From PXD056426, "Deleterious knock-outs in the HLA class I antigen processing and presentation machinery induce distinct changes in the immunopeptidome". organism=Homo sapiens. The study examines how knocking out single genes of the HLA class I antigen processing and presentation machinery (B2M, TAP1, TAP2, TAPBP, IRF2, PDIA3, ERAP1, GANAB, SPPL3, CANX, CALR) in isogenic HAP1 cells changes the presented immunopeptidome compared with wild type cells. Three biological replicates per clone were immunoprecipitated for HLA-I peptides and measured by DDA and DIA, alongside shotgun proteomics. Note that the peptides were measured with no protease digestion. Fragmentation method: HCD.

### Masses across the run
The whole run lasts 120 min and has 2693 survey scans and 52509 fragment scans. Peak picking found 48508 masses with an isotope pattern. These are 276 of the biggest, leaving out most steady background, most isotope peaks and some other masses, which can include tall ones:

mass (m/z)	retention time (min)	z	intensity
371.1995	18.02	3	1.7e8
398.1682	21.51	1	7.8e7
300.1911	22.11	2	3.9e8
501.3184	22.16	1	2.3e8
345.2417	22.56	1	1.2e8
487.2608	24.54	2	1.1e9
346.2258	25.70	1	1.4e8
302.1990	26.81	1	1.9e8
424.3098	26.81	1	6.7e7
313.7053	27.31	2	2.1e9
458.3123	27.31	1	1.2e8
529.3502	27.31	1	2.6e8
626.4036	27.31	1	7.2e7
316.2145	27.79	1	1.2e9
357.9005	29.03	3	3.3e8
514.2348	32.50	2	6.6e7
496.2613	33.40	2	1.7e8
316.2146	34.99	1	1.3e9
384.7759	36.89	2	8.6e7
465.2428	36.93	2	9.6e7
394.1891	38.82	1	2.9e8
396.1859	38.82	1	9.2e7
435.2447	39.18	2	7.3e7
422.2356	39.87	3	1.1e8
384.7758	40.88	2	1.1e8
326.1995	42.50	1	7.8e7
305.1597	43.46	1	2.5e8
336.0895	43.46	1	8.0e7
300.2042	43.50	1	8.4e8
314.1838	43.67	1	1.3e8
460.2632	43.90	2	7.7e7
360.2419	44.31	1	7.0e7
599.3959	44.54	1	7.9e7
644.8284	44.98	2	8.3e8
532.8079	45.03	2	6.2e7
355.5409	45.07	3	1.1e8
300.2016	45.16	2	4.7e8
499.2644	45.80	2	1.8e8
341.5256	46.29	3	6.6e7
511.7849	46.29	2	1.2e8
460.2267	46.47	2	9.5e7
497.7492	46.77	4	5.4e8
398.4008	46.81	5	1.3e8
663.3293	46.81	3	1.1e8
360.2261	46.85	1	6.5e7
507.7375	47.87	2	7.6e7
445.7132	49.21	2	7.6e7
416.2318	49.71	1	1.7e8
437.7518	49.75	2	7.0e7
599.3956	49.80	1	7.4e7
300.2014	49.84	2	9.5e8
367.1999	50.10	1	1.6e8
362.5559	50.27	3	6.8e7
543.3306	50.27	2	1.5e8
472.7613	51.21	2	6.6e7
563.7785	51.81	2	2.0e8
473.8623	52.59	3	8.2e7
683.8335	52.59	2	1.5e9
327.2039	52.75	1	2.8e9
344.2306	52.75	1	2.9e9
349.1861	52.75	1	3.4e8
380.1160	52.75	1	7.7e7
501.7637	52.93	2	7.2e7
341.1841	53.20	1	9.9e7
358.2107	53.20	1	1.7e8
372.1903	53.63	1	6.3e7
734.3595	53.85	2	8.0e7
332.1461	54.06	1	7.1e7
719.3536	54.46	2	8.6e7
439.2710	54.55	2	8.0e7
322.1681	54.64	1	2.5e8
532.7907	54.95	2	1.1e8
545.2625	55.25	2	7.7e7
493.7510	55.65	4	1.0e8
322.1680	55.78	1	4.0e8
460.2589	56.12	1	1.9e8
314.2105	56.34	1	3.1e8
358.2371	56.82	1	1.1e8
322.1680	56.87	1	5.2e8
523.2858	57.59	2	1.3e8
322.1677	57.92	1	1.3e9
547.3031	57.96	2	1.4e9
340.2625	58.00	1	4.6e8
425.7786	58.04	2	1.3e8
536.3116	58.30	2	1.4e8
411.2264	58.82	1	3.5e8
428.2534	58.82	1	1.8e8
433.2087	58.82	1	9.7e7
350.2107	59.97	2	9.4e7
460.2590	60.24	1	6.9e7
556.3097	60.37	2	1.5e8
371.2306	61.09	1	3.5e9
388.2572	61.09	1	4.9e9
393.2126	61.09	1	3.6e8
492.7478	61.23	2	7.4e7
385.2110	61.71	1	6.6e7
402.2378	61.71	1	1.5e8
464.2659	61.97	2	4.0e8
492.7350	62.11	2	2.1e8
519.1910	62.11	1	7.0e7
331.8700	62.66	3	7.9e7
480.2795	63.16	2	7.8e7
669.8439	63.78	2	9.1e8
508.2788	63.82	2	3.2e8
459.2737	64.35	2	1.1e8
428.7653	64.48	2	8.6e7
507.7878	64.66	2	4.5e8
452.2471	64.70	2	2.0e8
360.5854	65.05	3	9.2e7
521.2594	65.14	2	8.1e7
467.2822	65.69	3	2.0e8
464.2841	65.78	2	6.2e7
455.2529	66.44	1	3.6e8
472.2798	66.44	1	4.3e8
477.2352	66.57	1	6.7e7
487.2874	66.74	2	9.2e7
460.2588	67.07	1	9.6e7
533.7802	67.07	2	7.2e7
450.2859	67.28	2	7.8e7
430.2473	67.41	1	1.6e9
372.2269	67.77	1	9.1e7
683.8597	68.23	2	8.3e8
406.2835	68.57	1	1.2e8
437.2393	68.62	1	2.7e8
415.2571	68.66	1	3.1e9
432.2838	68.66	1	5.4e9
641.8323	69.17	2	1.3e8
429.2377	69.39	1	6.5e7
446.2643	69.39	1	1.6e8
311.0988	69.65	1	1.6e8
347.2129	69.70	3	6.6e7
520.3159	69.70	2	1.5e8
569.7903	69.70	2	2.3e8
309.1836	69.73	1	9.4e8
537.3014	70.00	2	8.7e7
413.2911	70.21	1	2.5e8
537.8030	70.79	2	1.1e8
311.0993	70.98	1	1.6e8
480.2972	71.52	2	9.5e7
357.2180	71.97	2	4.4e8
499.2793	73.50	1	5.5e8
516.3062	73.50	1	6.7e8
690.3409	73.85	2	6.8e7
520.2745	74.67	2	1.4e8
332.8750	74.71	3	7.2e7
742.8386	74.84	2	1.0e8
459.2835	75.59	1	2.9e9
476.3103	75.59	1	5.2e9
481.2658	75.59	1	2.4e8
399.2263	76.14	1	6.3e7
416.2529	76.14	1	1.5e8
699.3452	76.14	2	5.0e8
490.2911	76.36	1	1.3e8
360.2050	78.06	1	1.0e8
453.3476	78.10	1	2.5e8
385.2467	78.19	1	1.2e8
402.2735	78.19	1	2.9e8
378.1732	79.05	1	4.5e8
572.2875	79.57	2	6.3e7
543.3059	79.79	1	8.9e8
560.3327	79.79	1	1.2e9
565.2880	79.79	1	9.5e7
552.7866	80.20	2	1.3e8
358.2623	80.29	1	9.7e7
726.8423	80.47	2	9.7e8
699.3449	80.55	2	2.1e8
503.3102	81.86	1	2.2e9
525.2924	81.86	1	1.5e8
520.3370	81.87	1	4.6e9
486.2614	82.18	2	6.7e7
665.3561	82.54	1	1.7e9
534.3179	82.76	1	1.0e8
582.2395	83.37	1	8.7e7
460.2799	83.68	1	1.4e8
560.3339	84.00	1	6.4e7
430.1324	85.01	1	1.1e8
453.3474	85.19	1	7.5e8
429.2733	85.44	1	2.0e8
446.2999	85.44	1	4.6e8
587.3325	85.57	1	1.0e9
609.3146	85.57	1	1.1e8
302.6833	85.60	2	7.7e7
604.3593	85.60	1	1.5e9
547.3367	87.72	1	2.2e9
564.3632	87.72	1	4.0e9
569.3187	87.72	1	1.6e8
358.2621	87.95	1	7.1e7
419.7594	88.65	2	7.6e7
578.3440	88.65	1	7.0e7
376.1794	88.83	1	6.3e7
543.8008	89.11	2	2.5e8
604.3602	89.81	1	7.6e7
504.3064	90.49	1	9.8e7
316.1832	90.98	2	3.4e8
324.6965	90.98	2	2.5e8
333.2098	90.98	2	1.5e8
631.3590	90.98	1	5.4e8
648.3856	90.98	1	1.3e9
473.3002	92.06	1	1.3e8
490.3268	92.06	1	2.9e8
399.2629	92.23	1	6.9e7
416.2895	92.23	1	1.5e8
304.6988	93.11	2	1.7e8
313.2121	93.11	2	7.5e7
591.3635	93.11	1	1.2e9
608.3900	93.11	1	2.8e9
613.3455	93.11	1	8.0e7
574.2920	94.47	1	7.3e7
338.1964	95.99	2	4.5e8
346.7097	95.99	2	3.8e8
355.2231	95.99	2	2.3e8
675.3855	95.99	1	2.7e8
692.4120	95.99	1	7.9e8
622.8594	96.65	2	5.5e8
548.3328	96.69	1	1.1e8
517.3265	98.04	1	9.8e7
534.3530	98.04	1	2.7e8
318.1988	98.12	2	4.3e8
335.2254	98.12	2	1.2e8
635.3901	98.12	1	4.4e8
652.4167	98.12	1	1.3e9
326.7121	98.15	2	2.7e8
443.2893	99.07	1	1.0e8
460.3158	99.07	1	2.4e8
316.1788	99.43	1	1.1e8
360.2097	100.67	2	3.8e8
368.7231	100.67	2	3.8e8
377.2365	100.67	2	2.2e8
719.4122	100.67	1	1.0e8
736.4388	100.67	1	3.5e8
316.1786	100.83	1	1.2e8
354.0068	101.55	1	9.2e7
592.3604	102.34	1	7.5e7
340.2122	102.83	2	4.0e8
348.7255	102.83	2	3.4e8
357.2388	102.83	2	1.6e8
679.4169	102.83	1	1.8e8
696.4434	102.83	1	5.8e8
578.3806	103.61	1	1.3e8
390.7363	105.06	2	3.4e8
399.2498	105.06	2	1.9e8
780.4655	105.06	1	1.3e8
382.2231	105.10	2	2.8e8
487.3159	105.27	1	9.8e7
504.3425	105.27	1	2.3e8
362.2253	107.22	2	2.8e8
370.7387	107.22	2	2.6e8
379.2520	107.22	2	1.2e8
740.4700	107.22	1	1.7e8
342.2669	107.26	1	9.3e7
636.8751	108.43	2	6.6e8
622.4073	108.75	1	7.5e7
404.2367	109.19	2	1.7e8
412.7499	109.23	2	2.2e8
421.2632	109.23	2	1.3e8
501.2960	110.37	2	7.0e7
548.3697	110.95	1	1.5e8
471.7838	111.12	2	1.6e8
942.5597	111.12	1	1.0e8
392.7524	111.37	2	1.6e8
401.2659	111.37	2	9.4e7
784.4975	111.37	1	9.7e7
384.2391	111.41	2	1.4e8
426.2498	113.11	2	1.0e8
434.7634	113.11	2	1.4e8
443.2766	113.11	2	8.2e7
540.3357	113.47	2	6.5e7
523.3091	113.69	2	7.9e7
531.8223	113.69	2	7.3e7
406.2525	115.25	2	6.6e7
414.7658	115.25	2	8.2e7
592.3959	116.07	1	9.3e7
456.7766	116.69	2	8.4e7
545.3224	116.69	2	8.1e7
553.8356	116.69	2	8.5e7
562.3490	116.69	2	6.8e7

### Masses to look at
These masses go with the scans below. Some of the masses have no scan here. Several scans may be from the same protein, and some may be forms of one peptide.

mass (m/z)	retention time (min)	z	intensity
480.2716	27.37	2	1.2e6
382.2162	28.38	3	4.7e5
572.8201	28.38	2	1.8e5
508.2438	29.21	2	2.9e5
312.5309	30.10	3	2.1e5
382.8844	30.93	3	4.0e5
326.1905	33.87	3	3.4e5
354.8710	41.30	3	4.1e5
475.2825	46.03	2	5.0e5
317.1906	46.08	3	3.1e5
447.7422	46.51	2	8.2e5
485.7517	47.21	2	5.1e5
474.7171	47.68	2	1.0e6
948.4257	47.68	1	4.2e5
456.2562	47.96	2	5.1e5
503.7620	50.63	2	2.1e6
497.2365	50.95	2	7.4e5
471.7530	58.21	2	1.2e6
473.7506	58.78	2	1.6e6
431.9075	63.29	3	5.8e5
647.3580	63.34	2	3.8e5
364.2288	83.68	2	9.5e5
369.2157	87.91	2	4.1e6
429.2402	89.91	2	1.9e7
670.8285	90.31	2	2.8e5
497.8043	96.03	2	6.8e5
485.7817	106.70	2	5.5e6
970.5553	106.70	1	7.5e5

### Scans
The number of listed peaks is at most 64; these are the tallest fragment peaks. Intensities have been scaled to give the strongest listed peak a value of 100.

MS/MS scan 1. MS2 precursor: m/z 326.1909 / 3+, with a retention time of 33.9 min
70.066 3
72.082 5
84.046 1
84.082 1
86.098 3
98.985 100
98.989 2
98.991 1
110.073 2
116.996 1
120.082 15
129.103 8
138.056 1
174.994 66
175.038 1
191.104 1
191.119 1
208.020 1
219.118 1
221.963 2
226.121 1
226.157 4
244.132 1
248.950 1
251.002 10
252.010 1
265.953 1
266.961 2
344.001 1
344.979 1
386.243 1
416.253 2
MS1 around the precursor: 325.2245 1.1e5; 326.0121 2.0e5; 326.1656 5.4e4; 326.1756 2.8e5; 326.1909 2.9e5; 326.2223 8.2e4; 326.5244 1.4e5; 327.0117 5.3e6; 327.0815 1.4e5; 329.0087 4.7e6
Putative IDs: {"FADKVPKTA": "90%"}
Matched peaks: y2 at 191.104 | y4 at 416.253 | b2 at 219.118 | a2 at 191.119 | immonium P at 70.066 | immonium V at 72.082 | immonium K-NH3 at 84.082 | immonium F at 120.082

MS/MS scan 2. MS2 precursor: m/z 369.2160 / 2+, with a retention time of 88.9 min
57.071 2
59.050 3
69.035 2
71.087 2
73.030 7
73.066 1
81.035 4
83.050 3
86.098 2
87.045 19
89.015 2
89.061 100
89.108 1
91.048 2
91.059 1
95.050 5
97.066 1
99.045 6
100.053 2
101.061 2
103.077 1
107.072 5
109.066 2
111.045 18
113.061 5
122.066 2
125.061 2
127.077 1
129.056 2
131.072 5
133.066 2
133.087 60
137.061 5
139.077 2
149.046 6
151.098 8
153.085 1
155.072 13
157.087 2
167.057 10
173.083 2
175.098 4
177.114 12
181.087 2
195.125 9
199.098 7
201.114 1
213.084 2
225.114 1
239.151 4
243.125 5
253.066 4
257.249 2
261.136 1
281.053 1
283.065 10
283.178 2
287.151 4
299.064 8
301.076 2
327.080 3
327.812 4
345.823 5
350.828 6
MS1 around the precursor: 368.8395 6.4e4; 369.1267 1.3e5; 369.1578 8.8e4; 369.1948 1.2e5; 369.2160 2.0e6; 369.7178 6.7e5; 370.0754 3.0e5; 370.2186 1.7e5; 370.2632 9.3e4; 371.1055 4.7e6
Putative IDs: not identified

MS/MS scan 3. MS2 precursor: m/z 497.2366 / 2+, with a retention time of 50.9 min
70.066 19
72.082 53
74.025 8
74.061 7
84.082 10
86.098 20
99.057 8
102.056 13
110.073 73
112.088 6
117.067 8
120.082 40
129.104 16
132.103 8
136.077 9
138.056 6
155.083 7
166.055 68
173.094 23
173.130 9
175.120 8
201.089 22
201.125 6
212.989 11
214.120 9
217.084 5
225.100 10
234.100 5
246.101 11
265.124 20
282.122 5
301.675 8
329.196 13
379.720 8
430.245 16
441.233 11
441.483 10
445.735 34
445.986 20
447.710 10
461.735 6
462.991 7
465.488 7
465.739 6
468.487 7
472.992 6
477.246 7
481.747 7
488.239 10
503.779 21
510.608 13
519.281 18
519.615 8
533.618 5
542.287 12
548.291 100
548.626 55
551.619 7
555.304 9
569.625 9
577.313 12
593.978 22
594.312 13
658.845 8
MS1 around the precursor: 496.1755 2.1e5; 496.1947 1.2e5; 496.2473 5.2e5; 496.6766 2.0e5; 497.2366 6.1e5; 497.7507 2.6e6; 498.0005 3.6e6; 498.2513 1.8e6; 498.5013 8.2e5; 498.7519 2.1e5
Putative IDs: {"AETDVNVVM[+15.9949]": "99%"}
Matched peaks: y1 at 166.055 | y2 at 265.124 | y5 at 577.313 | b2 at 201.089 | y2-CH4SO at 201.125 | a2 at 173.094 | precursor-H2O++ at 488.239 | immonium V at 72.082 | immonium T at 74.061 | immonium E at 102.056

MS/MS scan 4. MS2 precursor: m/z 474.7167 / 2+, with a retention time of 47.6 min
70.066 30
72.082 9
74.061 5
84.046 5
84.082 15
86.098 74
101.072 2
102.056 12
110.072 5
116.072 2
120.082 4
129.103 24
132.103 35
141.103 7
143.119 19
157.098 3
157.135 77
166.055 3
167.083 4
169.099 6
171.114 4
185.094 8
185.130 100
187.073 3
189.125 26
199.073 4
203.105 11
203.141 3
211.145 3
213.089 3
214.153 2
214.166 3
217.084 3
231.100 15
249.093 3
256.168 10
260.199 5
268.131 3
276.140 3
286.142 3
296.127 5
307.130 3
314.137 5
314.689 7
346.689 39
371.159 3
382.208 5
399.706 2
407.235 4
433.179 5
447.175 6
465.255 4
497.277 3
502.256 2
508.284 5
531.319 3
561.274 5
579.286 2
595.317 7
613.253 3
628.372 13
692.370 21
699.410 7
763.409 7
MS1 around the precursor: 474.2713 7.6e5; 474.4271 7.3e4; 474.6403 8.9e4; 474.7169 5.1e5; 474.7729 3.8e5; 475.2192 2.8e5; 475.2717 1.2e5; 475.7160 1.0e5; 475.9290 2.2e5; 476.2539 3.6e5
Putative IDs: {"TETDPSEGL": "99%"}
Matched peaks: y1 at 132.103 | y2 at 189.125 | y5 at 502.256 | b2 at 231.100 | b4 at 447.175 | y2-H2O at 171.114 | b2-H2O at 213.089 | b3-H2O at 314.137 | b6-H2O at 613.253 | a1 at 74.061 | a2 at 203.105 | int PSEG at 371.159 | immonium P at 70.066 | immonium E-H2O at 84.046 | immonium L/I at 86.098 | immonium E at 102.056

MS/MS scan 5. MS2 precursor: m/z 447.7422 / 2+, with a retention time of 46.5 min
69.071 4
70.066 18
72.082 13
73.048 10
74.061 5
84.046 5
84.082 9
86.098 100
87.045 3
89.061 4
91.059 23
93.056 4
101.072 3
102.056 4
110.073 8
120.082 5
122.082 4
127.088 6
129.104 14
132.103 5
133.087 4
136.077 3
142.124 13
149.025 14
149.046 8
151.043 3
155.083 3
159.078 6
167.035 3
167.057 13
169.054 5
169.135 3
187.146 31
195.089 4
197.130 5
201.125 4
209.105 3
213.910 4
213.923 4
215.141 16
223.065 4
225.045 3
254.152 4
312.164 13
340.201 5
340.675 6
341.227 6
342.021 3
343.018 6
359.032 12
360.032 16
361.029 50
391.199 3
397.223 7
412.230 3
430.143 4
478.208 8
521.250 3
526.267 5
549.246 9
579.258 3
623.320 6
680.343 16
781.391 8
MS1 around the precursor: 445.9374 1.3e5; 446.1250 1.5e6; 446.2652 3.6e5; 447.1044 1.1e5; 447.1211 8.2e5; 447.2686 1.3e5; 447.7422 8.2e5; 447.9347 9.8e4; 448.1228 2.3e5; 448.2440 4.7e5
Putative IDs: {"ITGPEGHAL": "99%"}
Matched peaks: y1 at 132.103 | y3 at 340.201 | y4 at 397.223 | y5 at 526.267 | y6 at 623.320 | y6++ at 312.164 | y7 at 680.343 | y7++ at 340.675 | y8 at 781.391 | y8++ at 391.199 | b2 at 215.141 | b2-H2O at 197.130 | b3-H2O at 254.152 | a2 at 187.146 | int GP-CO at 127.088 | int GP at 155.083 | int TG at 159.078 | int GH at 195.089 | int HA at 209.105 | immonium P at 70.066 | immonium T at 74.061 | immonium E-H2O at 84.046 | immonium L/I at 86.098 | immonium E at 102.056 | immonium H at 110.073

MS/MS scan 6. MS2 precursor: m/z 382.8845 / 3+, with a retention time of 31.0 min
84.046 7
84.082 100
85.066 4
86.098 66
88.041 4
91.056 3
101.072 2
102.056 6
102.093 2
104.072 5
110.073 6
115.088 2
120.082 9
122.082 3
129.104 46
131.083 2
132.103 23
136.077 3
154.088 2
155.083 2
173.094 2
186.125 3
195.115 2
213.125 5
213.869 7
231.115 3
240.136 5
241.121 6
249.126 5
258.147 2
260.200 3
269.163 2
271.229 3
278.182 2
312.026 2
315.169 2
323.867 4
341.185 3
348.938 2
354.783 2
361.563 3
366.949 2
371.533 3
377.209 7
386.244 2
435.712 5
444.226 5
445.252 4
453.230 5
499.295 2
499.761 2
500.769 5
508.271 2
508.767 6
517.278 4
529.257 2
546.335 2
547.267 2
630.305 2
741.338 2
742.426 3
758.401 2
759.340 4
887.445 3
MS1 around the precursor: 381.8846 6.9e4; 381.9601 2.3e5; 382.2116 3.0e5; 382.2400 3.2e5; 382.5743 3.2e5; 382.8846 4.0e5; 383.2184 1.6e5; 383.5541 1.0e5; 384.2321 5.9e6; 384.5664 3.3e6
Putative IDs: {"EKLQRCEKI": "85%", "anything else": "15%"}
Matched peaks: y1 at 132.103 | y2 at 260.200 | y7++ at 445.252 | b2 at 258.147 | b4 at 499.295 | b6 at 758.401 | b7 at 887.445 | b7++ at 444.226 | b8++ at 508.271 | b2-H2O at 240.136 | b2-NH3 at 241.121 | b7-NH3++ at 435.712 | b8-NH3++ at 499.761 | a1 at 102.056 | precursor-NH3+++ at 377.209 | immonium E-H2O at 84.046 | immonium K-NH3 at 84.082 | immonium L/I at 86.098 | immonium Q at 101.072

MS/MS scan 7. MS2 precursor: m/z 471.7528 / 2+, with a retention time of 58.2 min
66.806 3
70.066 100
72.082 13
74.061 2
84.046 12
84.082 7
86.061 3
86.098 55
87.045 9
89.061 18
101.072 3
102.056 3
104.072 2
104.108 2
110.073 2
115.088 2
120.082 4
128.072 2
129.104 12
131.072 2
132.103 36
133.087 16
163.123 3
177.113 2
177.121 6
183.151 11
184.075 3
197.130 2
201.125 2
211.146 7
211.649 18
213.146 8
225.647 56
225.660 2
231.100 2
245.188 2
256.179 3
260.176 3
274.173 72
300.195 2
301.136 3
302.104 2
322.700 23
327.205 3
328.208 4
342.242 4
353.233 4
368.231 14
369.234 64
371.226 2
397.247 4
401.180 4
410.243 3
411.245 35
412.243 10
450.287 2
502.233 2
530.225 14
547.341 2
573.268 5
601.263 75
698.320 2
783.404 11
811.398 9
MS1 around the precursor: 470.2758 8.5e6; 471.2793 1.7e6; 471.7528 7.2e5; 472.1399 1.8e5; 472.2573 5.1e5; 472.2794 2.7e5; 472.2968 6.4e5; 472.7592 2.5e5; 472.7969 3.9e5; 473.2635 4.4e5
Putative IDs: {"REDEAPIL": "99%"}
Matched peaks: y1 at 132.103 | y2 at 245.188 | y3 at 342.242 | b3 at 401.180 | b4 at 530.225 | b5 at 601.263 | b5++ at 301.136 | b6 at 698.320 | b7 at 811.398 | a4 at 502.233 | a5 at 573.268 | a7 at 783.404 | immonium P at 70.066 | immonium E-H2O at 84.046 | immonium L/I at 86.098 | immonium E at 102.056

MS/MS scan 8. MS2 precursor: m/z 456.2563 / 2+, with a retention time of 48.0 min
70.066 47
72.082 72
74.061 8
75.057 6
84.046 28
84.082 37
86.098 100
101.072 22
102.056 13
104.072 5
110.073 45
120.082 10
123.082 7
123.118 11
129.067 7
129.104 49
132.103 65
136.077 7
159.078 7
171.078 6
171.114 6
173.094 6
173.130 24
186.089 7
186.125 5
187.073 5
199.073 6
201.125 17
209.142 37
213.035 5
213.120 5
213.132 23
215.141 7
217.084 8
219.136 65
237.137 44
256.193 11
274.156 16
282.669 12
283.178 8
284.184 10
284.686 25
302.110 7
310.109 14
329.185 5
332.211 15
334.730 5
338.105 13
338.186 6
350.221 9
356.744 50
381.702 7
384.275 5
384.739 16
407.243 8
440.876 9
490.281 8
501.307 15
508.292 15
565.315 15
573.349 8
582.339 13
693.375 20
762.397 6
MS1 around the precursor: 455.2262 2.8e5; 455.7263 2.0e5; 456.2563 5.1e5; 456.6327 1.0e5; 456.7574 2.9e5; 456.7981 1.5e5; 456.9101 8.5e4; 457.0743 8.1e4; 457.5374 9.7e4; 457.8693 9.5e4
Putative IDs: {"HVLGTGQSL": "99%"}
Matched peaks: y1 at 132.103 | y2 at 219.136 | b2 at 237.137 | b3 at 350.221 | b4 at 407.243 | b5 at 508.292 | b6 at 565.315 | b7 at 693.375 | y2-H2O at 201.125 | y3-H2O at 329.185 | b3-H2O at 332.211 | b5-H2O at 490.281 | b6-H2O++ at 274.156 | b7-H2O++ at 338.186 | b8-H2O at 762.397 | b8-H2O++ at 381.702 | a2 at 209.142 | int GT at 159.078 | int LG at 171.114 | int GQ at 186.089 | immonium V at 72.082 | immonium T at 74.061 | immonium Q-NH3 at 84.046 | immonium L/I at 86.098 | immonium Q at 101.072 | immonium H at 110.073

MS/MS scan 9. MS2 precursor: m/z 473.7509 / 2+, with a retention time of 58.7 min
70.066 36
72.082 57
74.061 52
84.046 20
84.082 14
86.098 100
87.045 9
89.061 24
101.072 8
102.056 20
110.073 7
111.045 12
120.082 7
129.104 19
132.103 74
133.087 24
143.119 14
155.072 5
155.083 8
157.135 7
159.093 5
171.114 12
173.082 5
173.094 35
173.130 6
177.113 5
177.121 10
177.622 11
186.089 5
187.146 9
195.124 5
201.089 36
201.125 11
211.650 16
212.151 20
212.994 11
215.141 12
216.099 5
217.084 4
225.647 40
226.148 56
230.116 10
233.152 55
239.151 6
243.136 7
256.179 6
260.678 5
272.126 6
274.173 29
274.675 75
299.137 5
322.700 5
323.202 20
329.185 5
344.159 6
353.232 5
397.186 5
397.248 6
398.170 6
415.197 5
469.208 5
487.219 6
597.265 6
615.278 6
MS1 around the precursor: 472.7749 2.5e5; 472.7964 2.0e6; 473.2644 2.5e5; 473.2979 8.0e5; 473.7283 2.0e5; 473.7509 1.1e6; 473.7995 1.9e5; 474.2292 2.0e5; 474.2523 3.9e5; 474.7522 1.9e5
Putative IDs: {"AEANTQVTL": "99%"}
Matched peaks: y1 at 132.103 | y2 at 233.152 | b2 at 201.089 | b3 at 272.126 | b5 at 487.219 | b6 at 615.278 | y2-H2O at 215.141 | b5-H2O at 469.208 | b6-H2O at 597.265 | a2 at 173.094 | int TQV at 329.185 | int NTQ at 344.159 | int ANTQ at 415.197 | immonium V at 72.082 | immonium T at 74.061 | immonium E-H2O at 84.046 | immonium L/I at 86.098 | immonium Q at 101.072 | immonium E at 102.056

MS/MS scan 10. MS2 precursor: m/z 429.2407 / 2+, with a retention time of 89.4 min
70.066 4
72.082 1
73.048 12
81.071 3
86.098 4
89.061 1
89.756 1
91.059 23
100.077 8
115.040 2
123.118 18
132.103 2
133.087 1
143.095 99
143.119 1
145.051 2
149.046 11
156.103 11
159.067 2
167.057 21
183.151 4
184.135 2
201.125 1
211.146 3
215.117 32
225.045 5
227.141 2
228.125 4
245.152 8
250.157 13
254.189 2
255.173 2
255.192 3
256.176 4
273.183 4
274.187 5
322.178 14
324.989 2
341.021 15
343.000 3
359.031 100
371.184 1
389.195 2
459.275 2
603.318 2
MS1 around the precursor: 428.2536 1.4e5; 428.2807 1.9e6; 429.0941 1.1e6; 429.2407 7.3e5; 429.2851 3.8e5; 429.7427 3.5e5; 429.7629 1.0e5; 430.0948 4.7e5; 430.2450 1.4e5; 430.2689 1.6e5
Putative IDs: unidentified

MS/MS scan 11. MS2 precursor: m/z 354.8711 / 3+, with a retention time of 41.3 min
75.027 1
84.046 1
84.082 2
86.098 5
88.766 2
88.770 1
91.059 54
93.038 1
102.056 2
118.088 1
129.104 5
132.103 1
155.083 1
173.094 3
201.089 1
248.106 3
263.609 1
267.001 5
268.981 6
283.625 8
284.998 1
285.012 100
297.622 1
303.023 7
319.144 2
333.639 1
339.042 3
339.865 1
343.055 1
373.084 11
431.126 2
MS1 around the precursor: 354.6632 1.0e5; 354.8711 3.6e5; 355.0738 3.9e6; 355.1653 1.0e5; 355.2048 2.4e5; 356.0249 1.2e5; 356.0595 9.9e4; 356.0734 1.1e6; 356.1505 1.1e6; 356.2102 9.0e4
Putative IDs: {"AEEVM[+15.9949]KVKL": "90%"}
Matched peaks: y1 at 132.103 | b2 at 201.089 | a2 at 173.094 | immonium E-H2O at 84.046 | immonium K-NH3 at 84.082 | immonium L/I at 86.098 | immonium E at 102.056

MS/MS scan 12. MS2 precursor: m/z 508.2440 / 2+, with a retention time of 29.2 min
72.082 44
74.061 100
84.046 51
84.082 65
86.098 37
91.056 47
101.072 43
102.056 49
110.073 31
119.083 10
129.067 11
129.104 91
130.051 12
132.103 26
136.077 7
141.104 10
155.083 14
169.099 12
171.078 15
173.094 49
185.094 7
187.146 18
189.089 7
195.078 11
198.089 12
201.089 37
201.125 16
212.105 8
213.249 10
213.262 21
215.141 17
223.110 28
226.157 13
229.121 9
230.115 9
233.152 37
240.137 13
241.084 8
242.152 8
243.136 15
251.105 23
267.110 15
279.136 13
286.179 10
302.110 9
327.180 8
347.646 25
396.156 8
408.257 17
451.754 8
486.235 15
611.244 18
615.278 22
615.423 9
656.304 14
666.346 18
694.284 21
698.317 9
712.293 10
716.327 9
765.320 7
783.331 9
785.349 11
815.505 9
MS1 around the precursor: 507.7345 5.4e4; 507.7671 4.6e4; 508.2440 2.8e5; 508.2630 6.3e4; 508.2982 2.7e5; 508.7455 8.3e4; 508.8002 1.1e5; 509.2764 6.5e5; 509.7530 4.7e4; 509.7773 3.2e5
Putative IDs: {"HEESQTATL": "99%"}
Matched peaks: y1 at 132.103 | y2 at 233.152 | b2 at 267.110 | b3 at 396.156 | b5 at 611.244 | b6 at 712.293 | b7 at 783.331 | y2-H2O at 215.141 | y3-H2O at 286.179 | b6-H2O at 694.284 | b6-H2O++ at 347.646 | b7-H2O at 765.320 | immonium T at 74.061 | immonium E-H2O at 84.046 | immonium L/I at 86.098 | immonium Q at 101.072 | immonium E at 102.056 | immonium H at 110.073

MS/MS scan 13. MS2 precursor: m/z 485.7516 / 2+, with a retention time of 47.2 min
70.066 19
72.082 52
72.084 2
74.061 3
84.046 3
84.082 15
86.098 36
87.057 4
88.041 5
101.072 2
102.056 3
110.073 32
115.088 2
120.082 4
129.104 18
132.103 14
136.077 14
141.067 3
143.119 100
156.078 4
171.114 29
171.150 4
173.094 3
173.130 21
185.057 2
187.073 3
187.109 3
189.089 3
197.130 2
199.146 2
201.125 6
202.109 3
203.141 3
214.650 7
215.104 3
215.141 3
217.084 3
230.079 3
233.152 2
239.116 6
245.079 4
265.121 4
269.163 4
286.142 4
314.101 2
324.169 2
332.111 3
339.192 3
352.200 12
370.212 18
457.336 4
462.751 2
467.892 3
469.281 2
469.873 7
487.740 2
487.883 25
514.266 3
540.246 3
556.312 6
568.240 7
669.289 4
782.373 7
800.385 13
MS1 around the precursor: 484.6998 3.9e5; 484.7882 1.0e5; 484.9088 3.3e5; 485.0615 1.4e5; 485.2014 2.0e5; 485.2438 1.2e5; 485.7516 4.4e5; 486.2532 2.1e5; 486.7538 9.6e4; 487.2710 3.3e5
Putative IDs: {"AVDESVHTL": "99%"}
Matched peaks: y1 at 132.103 | y2 at 233.152 | y3 at 370.212 | y4 at 469.281 | y5 at 556.312 | y7 at 800.385 | b2 at 171.114 | b3 at 286.142 | y2-H2O at 215.141 | y3-H2O at 352.200 | y7-H2O at 782.373 | a2 at 143.119 | int SV at 187.109 | int ES-CO at 189.089 | int VD at 215.104 | int ES at 217.084 | int HT at 239.116 | int DE at 245.079 | int DES-H2O at 314.101 | int SVH at 324.169 | int DES at 332.111 | immonium V at 72.082 | immonium T at 74.061 | immonium E-H2O at 84.046 | immonium L/I at 86.098 | immonium D at 88.041 | immonium E at 102.056 | immonium H at 110.073

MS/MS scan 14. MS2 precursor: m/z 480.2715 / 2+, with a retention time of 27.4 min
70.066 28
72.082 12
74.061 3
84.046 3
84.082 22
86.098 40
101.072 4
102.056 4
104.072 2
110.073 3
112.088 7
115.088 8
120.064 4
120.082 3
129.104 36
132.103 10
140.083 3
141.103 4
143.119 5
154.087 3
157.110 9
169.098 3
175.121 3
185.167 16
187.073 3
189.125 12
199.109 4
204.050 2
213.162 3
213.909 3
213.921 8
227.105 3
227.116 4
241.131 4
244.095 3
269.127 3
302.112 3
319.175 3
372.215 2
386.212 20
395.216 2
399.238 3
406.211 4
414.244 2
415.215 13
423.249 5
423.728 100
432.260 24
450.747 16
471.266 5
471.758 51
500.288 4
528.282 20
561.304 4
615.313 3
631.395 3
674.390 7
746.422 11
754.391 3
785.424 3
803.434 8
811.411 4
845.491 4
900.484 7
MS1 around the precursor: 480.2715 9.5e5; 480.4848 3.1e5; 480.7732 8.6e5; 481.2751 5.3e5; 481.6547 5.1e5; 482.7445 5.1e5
Putative IDs: {"REIESRGL": "99%"}
Matched peaks: y1 at 132.103 | y2 at 189.125 | y4 at 432.260 | y5 at 561.304 | y6 at 674.390 | y7 at 803.434 | b3 at 399.238 | b4 at 528.282 | b5 at 615.313 | b6++ at 386.212 | y4-H2O at 414.244 | y7-H2O at 785.424 | b2-NH3 at 269.127 | b6-NH3 at 754.391 | b7-NH3 at 811.411 | b7-NH3++ at 406.211 | a4 at 500.288 | precursor-H2O++ at 471.266 | precursor-NH3++ at 471.758 | immonium E-H2O at 84.046 | immonium L/I at 86.098 | immonium E at 102.056 | immonium R-NH3 at 112.088

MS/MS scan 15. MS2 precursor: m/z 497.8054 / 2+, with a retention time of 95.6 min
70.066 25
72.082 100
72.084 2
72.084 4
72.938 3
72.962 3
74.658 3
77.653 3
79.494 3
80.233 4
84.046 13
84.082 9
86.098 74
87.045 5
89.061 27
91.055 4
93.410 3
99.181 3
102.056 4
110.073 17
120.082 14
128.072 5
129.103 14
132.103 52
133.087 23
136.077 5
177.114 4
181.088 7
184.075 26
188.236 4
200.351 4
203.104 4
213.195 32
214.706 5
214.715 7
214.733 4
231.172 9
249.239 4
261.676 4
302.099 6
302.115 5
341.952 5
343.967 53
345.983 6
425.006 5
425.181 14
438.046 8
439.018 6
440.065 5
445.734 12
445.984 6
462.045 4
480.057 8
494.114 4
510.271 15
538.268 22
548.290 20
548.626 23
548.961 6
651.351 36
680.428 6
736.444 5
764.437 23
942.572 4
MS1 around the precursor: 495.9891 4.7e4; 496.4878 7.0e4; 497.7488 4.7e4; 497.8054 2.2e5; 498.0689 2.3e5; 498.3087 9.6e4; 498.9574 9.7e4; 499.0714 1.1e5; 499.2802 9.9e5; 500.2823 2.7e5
Putative IDs: {"AESHIILVL": "85%", "anything else": "15%"}
Matched peaks: y1 at 132.103 | y2 at 231.172 | b4 at 425.181 | b5 at 538.268 | b6 at 651.351 | b7 at 764.437 | a5 at 510.271 | a7 at 736.444 | immonium V at 72.082 | immonium E-H2O at 84.046 | immonium L/I at 86.098 | immonium E at 102.056 | immonium H at 110.073

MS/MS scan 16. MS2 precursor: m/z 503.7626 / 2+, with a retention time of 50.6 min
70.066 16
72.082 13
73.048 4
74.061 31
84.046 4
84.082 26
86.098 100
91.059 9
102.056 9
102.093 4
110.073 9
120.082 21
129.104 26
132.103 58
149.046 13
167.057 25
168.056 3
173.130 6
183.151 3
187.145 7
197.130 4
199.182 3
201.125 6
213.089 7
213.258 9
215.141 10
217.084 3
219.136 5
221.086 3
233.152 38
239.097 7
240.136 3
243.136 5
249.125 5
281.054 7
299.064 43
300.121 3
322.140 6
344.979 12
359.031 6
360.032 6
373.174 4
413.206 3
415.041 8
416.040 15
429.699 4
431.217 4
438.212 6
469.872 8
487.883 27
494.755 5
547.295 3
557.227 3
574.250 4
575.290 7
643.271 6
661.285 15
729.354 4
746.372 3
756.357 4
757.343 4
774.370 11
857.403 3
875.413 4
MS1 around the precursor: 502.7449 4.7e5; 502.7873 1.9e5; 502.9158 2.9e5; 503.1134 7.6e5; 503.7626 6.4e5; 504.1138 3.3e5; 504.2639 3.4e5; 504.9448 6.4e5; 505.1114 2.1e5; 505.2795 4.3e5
Putative IDs: {"KEDSNSLTL": "99%"}
Matched peaks: y1 at 132.103 | y2 at 233.152 | b3 at 373.174 | b5 at 574.250 | b6 at 661.285 | b7 at 774.370 | b8 at 875.413 | b8++ at 438.212 | y2-H2O at 215.141 | b2-H2O at 240.136 | b5-NH3 at 557.227 | b6-H2O at 643.271 | b6-H2O++ at 322.140 | b7-H2O at 756.357 | b7-NH3 at 757.343 | b8-H2O at 857.403 | b8-NH3++ at 429.699 | a7 at 746.372 | precursor-H2O++ at 494.755 | immonium T at 74.061 | immonium E-H2O at 84.046 | immonium K-NH3 at 84.082 | immonium L/I at 86.098 | immonium E at 102.056

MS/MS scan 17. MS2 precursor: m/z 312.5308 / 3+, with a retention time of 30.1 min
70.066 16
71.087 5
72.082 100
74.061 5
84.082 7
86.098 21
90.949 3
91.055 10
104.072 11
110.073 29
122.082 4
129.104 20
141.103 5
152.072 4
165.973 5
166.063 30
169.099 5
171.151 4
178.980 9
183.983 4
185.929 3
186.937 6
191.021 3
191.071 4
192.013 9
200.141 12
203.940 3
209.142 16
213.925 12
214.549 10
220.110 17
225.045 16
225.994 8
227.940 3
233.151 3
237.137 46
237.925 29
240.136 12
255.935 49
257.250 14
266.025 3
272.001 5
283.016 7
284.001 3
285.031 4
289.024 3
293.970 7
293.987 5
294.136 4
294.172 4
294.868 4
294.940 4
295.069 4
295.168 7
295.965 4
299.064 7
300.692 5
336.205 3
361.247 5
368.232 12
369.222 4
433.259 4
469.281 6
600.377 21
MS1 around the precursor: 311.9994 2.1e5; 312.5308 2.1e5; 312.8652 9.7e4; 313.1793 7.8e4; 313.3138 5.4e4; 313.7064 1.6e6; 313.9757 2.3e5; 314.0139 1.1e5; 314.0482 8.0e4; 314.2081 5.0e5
Putative IDs: {"VVHPAAKTL": "99%"}
Matched peaks: y2 at 233.151 | y3 at 361.247 | y6 at 600.377 | y6++ at 300.692 | y7++ at 369.222 | b3 at 336.205 | b4 at 433.259 | a2 at 171.151 | int PAA at 240.136 | int PAAK at 368.232 | int PAAKT at 469.281 | immonium P at 70.066 | immonium V at 72.082 | immonium T at 74.061 | immonium K-NH3 at 84.082 | immonium L/I at 86.098 | immonium H at 110.073

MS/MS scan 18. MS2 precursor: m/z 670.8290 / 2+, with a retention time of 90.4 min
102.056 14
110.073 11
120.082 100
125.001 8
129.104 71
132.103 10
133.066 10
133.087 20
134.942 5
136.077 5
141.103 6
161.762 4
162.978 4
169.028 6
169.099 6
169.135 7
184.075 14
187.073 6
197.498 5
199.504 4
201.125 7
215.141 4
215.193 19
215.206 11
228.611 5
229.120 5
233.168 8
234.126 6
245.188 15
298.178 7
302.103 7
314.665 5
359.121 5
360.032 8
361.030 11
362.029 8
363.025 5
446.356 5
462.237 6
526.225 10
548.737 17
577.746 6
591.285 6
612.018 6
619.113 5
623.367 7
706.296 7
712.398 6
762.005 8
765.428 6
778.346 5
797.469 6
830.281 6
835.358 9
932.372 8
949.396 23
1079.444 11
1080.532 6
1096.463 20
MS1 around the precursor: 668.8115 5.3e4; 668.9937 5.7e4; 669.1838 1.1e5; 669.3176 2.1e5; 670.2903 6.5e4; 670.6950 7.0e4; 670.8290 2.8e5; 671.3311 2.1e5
Putative IDs: {"GEKFEDENFIL": "99%"}
Matched peaks: y1 at 132.103 | y2 at 245.188 | b2 at 187.073 | b4 at 462.237 | b5 at 591.285 | b6 at 706.296 | b7 at 835.358 | b8 at 949.396 | b9 at 1096.463 | b9++ at 548.737 | b8-NH3 at 932.372 | b9-NH3 at 1079.444 | int DEN at 359.121 | immonium E at 102.056 | immonium F at 120.082

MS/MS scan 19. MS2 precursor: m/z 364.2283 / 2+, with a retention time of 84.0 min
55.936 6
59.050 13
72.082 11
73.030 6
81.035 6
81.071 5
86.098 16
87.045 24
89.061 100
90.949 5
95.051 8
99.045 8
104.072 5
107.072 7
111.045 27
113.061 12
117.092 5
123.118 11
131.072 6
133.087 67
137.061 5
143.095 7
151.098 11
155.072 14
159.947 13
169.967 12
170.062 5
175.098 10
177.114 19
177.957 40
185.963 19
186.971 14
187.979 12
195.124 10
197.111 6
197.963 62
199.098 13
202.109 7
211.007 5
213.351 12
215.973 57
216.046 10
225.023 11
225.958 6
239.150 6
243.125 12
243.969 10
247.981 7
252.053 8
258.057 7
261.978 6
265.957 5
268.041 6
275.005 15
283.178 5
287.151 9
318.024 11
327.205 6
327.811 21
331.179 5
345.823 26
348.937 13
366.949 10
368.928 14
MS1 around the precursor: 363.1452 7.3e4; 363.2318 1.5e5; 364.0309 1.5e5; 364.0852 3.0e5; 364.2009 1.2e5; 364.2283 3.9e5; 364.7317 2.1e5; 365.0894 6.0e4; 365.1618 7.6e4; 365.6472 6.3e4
Putative IDs: none found

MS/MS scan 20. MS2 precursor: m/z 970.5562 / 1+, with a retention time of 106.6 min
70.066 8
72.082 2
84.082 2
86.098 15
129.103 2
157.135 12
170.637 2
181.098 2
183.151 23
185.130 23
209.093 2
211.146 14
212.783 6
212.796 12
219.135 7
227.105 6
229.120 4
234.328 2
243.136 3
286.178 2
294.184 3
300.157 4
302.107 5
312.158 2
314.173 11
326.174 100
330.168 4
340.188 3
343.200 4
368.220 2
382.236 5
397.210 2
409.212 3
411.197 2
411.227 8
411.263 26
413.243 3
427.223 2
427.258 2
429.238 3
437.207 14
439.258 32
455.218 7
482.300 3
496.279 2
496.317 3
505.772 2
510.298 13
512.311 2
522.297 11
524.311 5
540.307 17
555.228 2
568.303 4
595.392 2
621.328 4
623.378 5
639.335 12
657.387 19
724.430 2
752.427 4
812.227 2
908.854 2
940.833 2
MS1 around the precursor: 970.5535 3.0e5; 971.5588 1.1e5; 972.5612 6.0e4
Putative IDs: {"ALEPIDITV": "99%"}
Matched peaks: y2 at 219.135 | y6 at 657.387 | b2 at 185.130 | b3 at 314.173 | b4 at 411.227 | b5 at 524.311 | b6 at 639.335 | b7 at 752.427 | y4-H2O at 429.238 | b6-H2O at 621.328 | a2 at 157.135 | a3 at 286.178 | a5 at 496.317 | a7 at 724.430 | int DIT-H2O at 312.158 | int PID at 326.174 | int DIT at 330.168 | int LEP at 340.188 | int PIDI at 439.258 | int EPID at 455.218 | int PIDIT at 540.307 | immonium P at 70.066 | immonium V at 72.082 | immonium L/I at 86.098

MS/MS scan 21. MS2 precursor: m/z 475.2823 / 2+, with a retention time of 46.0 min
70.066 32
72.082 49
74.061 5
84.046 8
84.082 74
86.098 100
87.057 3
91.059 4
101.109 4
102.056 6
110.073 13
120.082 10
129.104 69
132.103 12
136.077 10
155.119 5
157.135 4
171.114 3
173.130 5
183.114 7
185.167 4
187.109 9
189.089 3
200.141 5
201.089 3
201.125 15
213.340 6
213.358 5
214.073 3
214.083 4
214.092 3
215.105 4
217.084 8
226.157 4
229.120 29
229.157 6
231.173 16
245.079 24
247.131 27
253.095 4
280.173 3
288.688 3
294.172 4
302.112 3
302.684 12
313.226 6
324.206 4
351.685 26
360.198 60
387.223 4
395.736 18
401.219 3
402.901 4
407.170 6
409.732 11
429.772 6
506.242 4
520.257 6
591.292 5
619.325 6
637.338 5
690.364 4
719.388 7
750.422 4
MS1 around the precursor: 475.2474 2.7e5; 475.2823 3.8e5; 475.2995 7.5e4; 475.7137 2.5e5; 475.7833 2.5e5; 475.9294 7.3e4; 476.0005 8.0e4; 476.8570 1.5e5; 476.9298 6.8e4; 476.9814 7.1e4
Putative IDs: {"KAIGPHDVL": "99%"}
Matched peaks: y1 at 132.103 | y2 at 231.173 | y6 at 637.338 | y7 at 750.422 | b2 at 200.141 | b3 at 313.226 | b6++ at 302.684 | b7 at 719.388 | b7++ at 360.198 | b8++ at 409.732 | y6-H2O at 619.325 | b2-NH3 at 183.114 | b6-NH3++ at 294.172 | b7-NH3++ at 351.685 | b8-NH3++ at 401.219 | a1 at 101.109 | int IG at 171.114 | int DV-CO at 187.109 | int DV at 215.105 | int HD at 253.095 | int GPHD at 407.170 | immonium P at 70.066 | immonium V at 72.082 | immonium K-NH3 at 84.082 | immonium L/I at 86.098 | immonium H at 110.073

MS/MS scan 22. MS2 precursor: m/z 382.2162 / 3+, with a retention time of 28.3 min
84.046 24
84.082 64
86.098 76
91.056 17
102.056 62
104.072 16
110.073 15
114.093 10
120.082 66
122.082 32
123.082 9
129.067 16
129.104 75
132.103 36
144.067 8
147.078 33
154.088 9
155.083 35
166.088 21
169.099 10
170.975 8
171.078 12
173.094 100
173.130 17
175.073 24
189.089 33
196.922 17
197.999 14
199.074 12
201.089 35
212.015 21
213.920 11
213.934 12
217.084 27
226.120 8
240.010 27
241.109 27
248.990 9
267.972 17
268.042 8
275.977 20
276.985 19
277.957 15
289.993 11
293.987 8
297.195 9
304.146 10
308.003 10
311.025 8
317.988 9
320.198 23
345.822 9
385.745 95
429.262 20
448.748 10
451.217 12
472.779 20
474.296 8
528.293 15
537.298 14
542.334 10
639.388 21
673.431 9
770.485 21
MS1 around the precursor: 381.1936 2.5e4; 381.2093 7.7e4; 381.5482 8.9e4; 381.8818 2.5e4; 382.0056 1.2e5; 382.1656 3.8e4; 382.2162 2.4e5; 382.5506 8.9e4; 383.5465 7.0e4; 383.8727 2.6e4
Putative IDs: {"AESSPAKKDVL": "99%"}
Matched peaks: y1 at 132.103 | y4 at 474.296 | y6 at 673.431 | y7 at 770.485 | y7++ at 385.745 | y8++ at 429.262 | y9++ at 472.779 | y10++ at 537.298 | b2 at 201.089 | y1-H2O at 114.093 | y10-H2O++ at 528.293 | a2 at 173.094 | int PAK at 297.195 | int PAKKDV at 639.388 | immonium E-H2O at 84.046 | immonium K-NH3 at 84.082 | immonium L/I at 86.098 | immonium E at 102.056

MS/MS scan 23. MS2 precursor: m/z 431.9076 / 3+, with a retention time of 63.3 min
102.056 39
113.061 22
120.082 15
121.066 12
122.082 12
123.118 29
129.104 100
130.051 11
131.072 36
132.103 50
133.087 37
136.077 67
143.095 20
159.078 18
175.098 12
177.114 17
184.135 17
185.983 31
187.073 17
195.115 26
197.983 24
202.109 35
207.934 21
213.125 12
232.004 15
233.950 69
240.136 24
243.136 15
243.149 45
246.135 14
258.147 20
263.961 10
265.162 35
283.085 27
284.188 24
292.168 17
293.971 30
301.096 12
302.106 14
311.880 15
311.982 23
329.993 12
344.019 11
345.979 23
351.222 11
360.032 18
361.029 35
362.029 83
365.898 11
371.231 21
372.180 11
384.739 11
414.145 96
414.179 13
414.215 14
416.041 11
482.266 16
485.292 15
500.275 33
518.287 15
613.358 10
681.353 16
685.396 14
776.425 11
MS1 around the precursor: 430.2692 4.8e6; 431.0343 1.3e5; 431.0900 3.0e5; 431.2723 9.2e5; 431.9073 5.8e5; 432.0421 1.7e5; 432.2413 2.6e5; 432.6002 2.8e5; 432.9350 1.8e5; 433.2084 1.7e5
Putative IDs: {"KELELYKEEL": "99%"}
Matched peaks: y1 at 132.103 | y4 at 518.287 | y5 at 681.353 | b2 at 258.147 | b3 at 371.231 | b4 at 500.275 | b5 at 613.358 | b6 at 776.425 | y2-H2O at 243.136 | y3-H2O at 372.180 | b2-H2O at 240.136 | b2-NH3++ at 121.066 | b3-H2O++ at 177.114 | b4-H2O at 482.266 | immonium E at 102.056 | immonium Y at 136.077

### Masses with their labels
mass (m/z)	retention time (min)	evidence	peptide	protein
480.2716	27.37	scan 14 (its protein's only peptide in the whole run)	REIESRGL	CHN1 (rests on one peptide)
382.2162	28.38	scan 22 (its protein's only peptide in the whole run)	AESSPAKKDVL	REPS2 (rests on one peptide)
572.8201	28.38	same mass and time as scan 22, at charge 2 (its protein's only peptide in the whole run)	AESSPAKKDVL	REPS2 (rests on one peptide)
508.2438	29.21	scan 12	HEESQTATL	RABEPK
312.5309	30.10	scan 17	VVHPAAKTL	CCT7
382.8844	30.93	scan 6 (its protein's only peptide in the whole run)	EKLQRCEKI	HASPIN (rests on one peptide)
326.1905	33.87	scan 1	FADKVPKTA	PPIA
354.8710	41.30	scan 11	AEEVM[+15.9949]KVKL	IFT140
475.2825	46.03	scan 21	KAIGPHDVL	SF3B1
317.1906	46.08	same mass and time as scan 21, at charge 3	KAIGPHDVL	SF3B1
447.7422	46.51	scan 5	ITGPEGHAL	CRMP1
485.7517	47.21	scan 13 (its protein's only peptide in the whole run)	AVDESVHTL	AK7 (rests on one peptide)
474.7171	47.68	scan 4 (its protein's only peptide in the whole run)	TETDPSEGL	CACYBP (rests on one peptide)
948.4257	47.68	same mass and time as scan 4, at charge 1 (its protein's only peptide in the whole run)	TETDPSEGL	CACYBP (rests on one peptide)
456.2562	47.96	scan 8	HVLGTGQSL	HIVEP1
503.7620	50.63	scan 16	KEDSNSLTL	RABEPK
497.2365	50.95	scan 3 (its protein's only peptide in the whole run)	AETDVNVVM[+15.9949]	NEMP1 (rests on one peptide)
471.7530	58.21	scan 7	REDEAPIL	ZMYM3
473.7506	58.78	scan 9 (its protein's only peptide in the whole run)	AEANTQVTL	OTUD3 (rests on one peptide)
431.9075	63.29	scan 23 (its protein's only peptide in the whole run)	KELELYKEEL	GTPBP10 (rests on one peptide)
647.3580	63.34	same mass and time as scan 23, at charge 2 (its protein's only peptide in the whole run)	KELELYKEEL	GTPBP10 (rests on one peptide)
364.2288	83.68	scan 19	unknown	-
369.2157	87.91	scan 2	unknown	-
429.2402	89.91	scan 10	unknown	-
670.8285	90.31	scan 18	GEKFEDENFIL	PPIA
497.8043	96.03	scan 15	AESHIILVL	TUSC3
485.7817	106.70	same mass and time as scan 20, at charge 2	ALEPIDITV	RAD21
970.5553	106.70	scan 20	ALEPIDITV	RAD21

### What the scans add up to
- Scans 1 and 18: 2 peptides of Peptidyl-prolyl cis-trans isomerase A (PPIA, P62937). These scans cover residues 25-33 and 80-90 of its 165 residues.
- Scans 12 and 16: 2 peptides of Rab9 effector protein with kelch motifs (RABEPK, Q7Z6M1). These scans cover residues 311-319 and 340-348 of its 372 residues.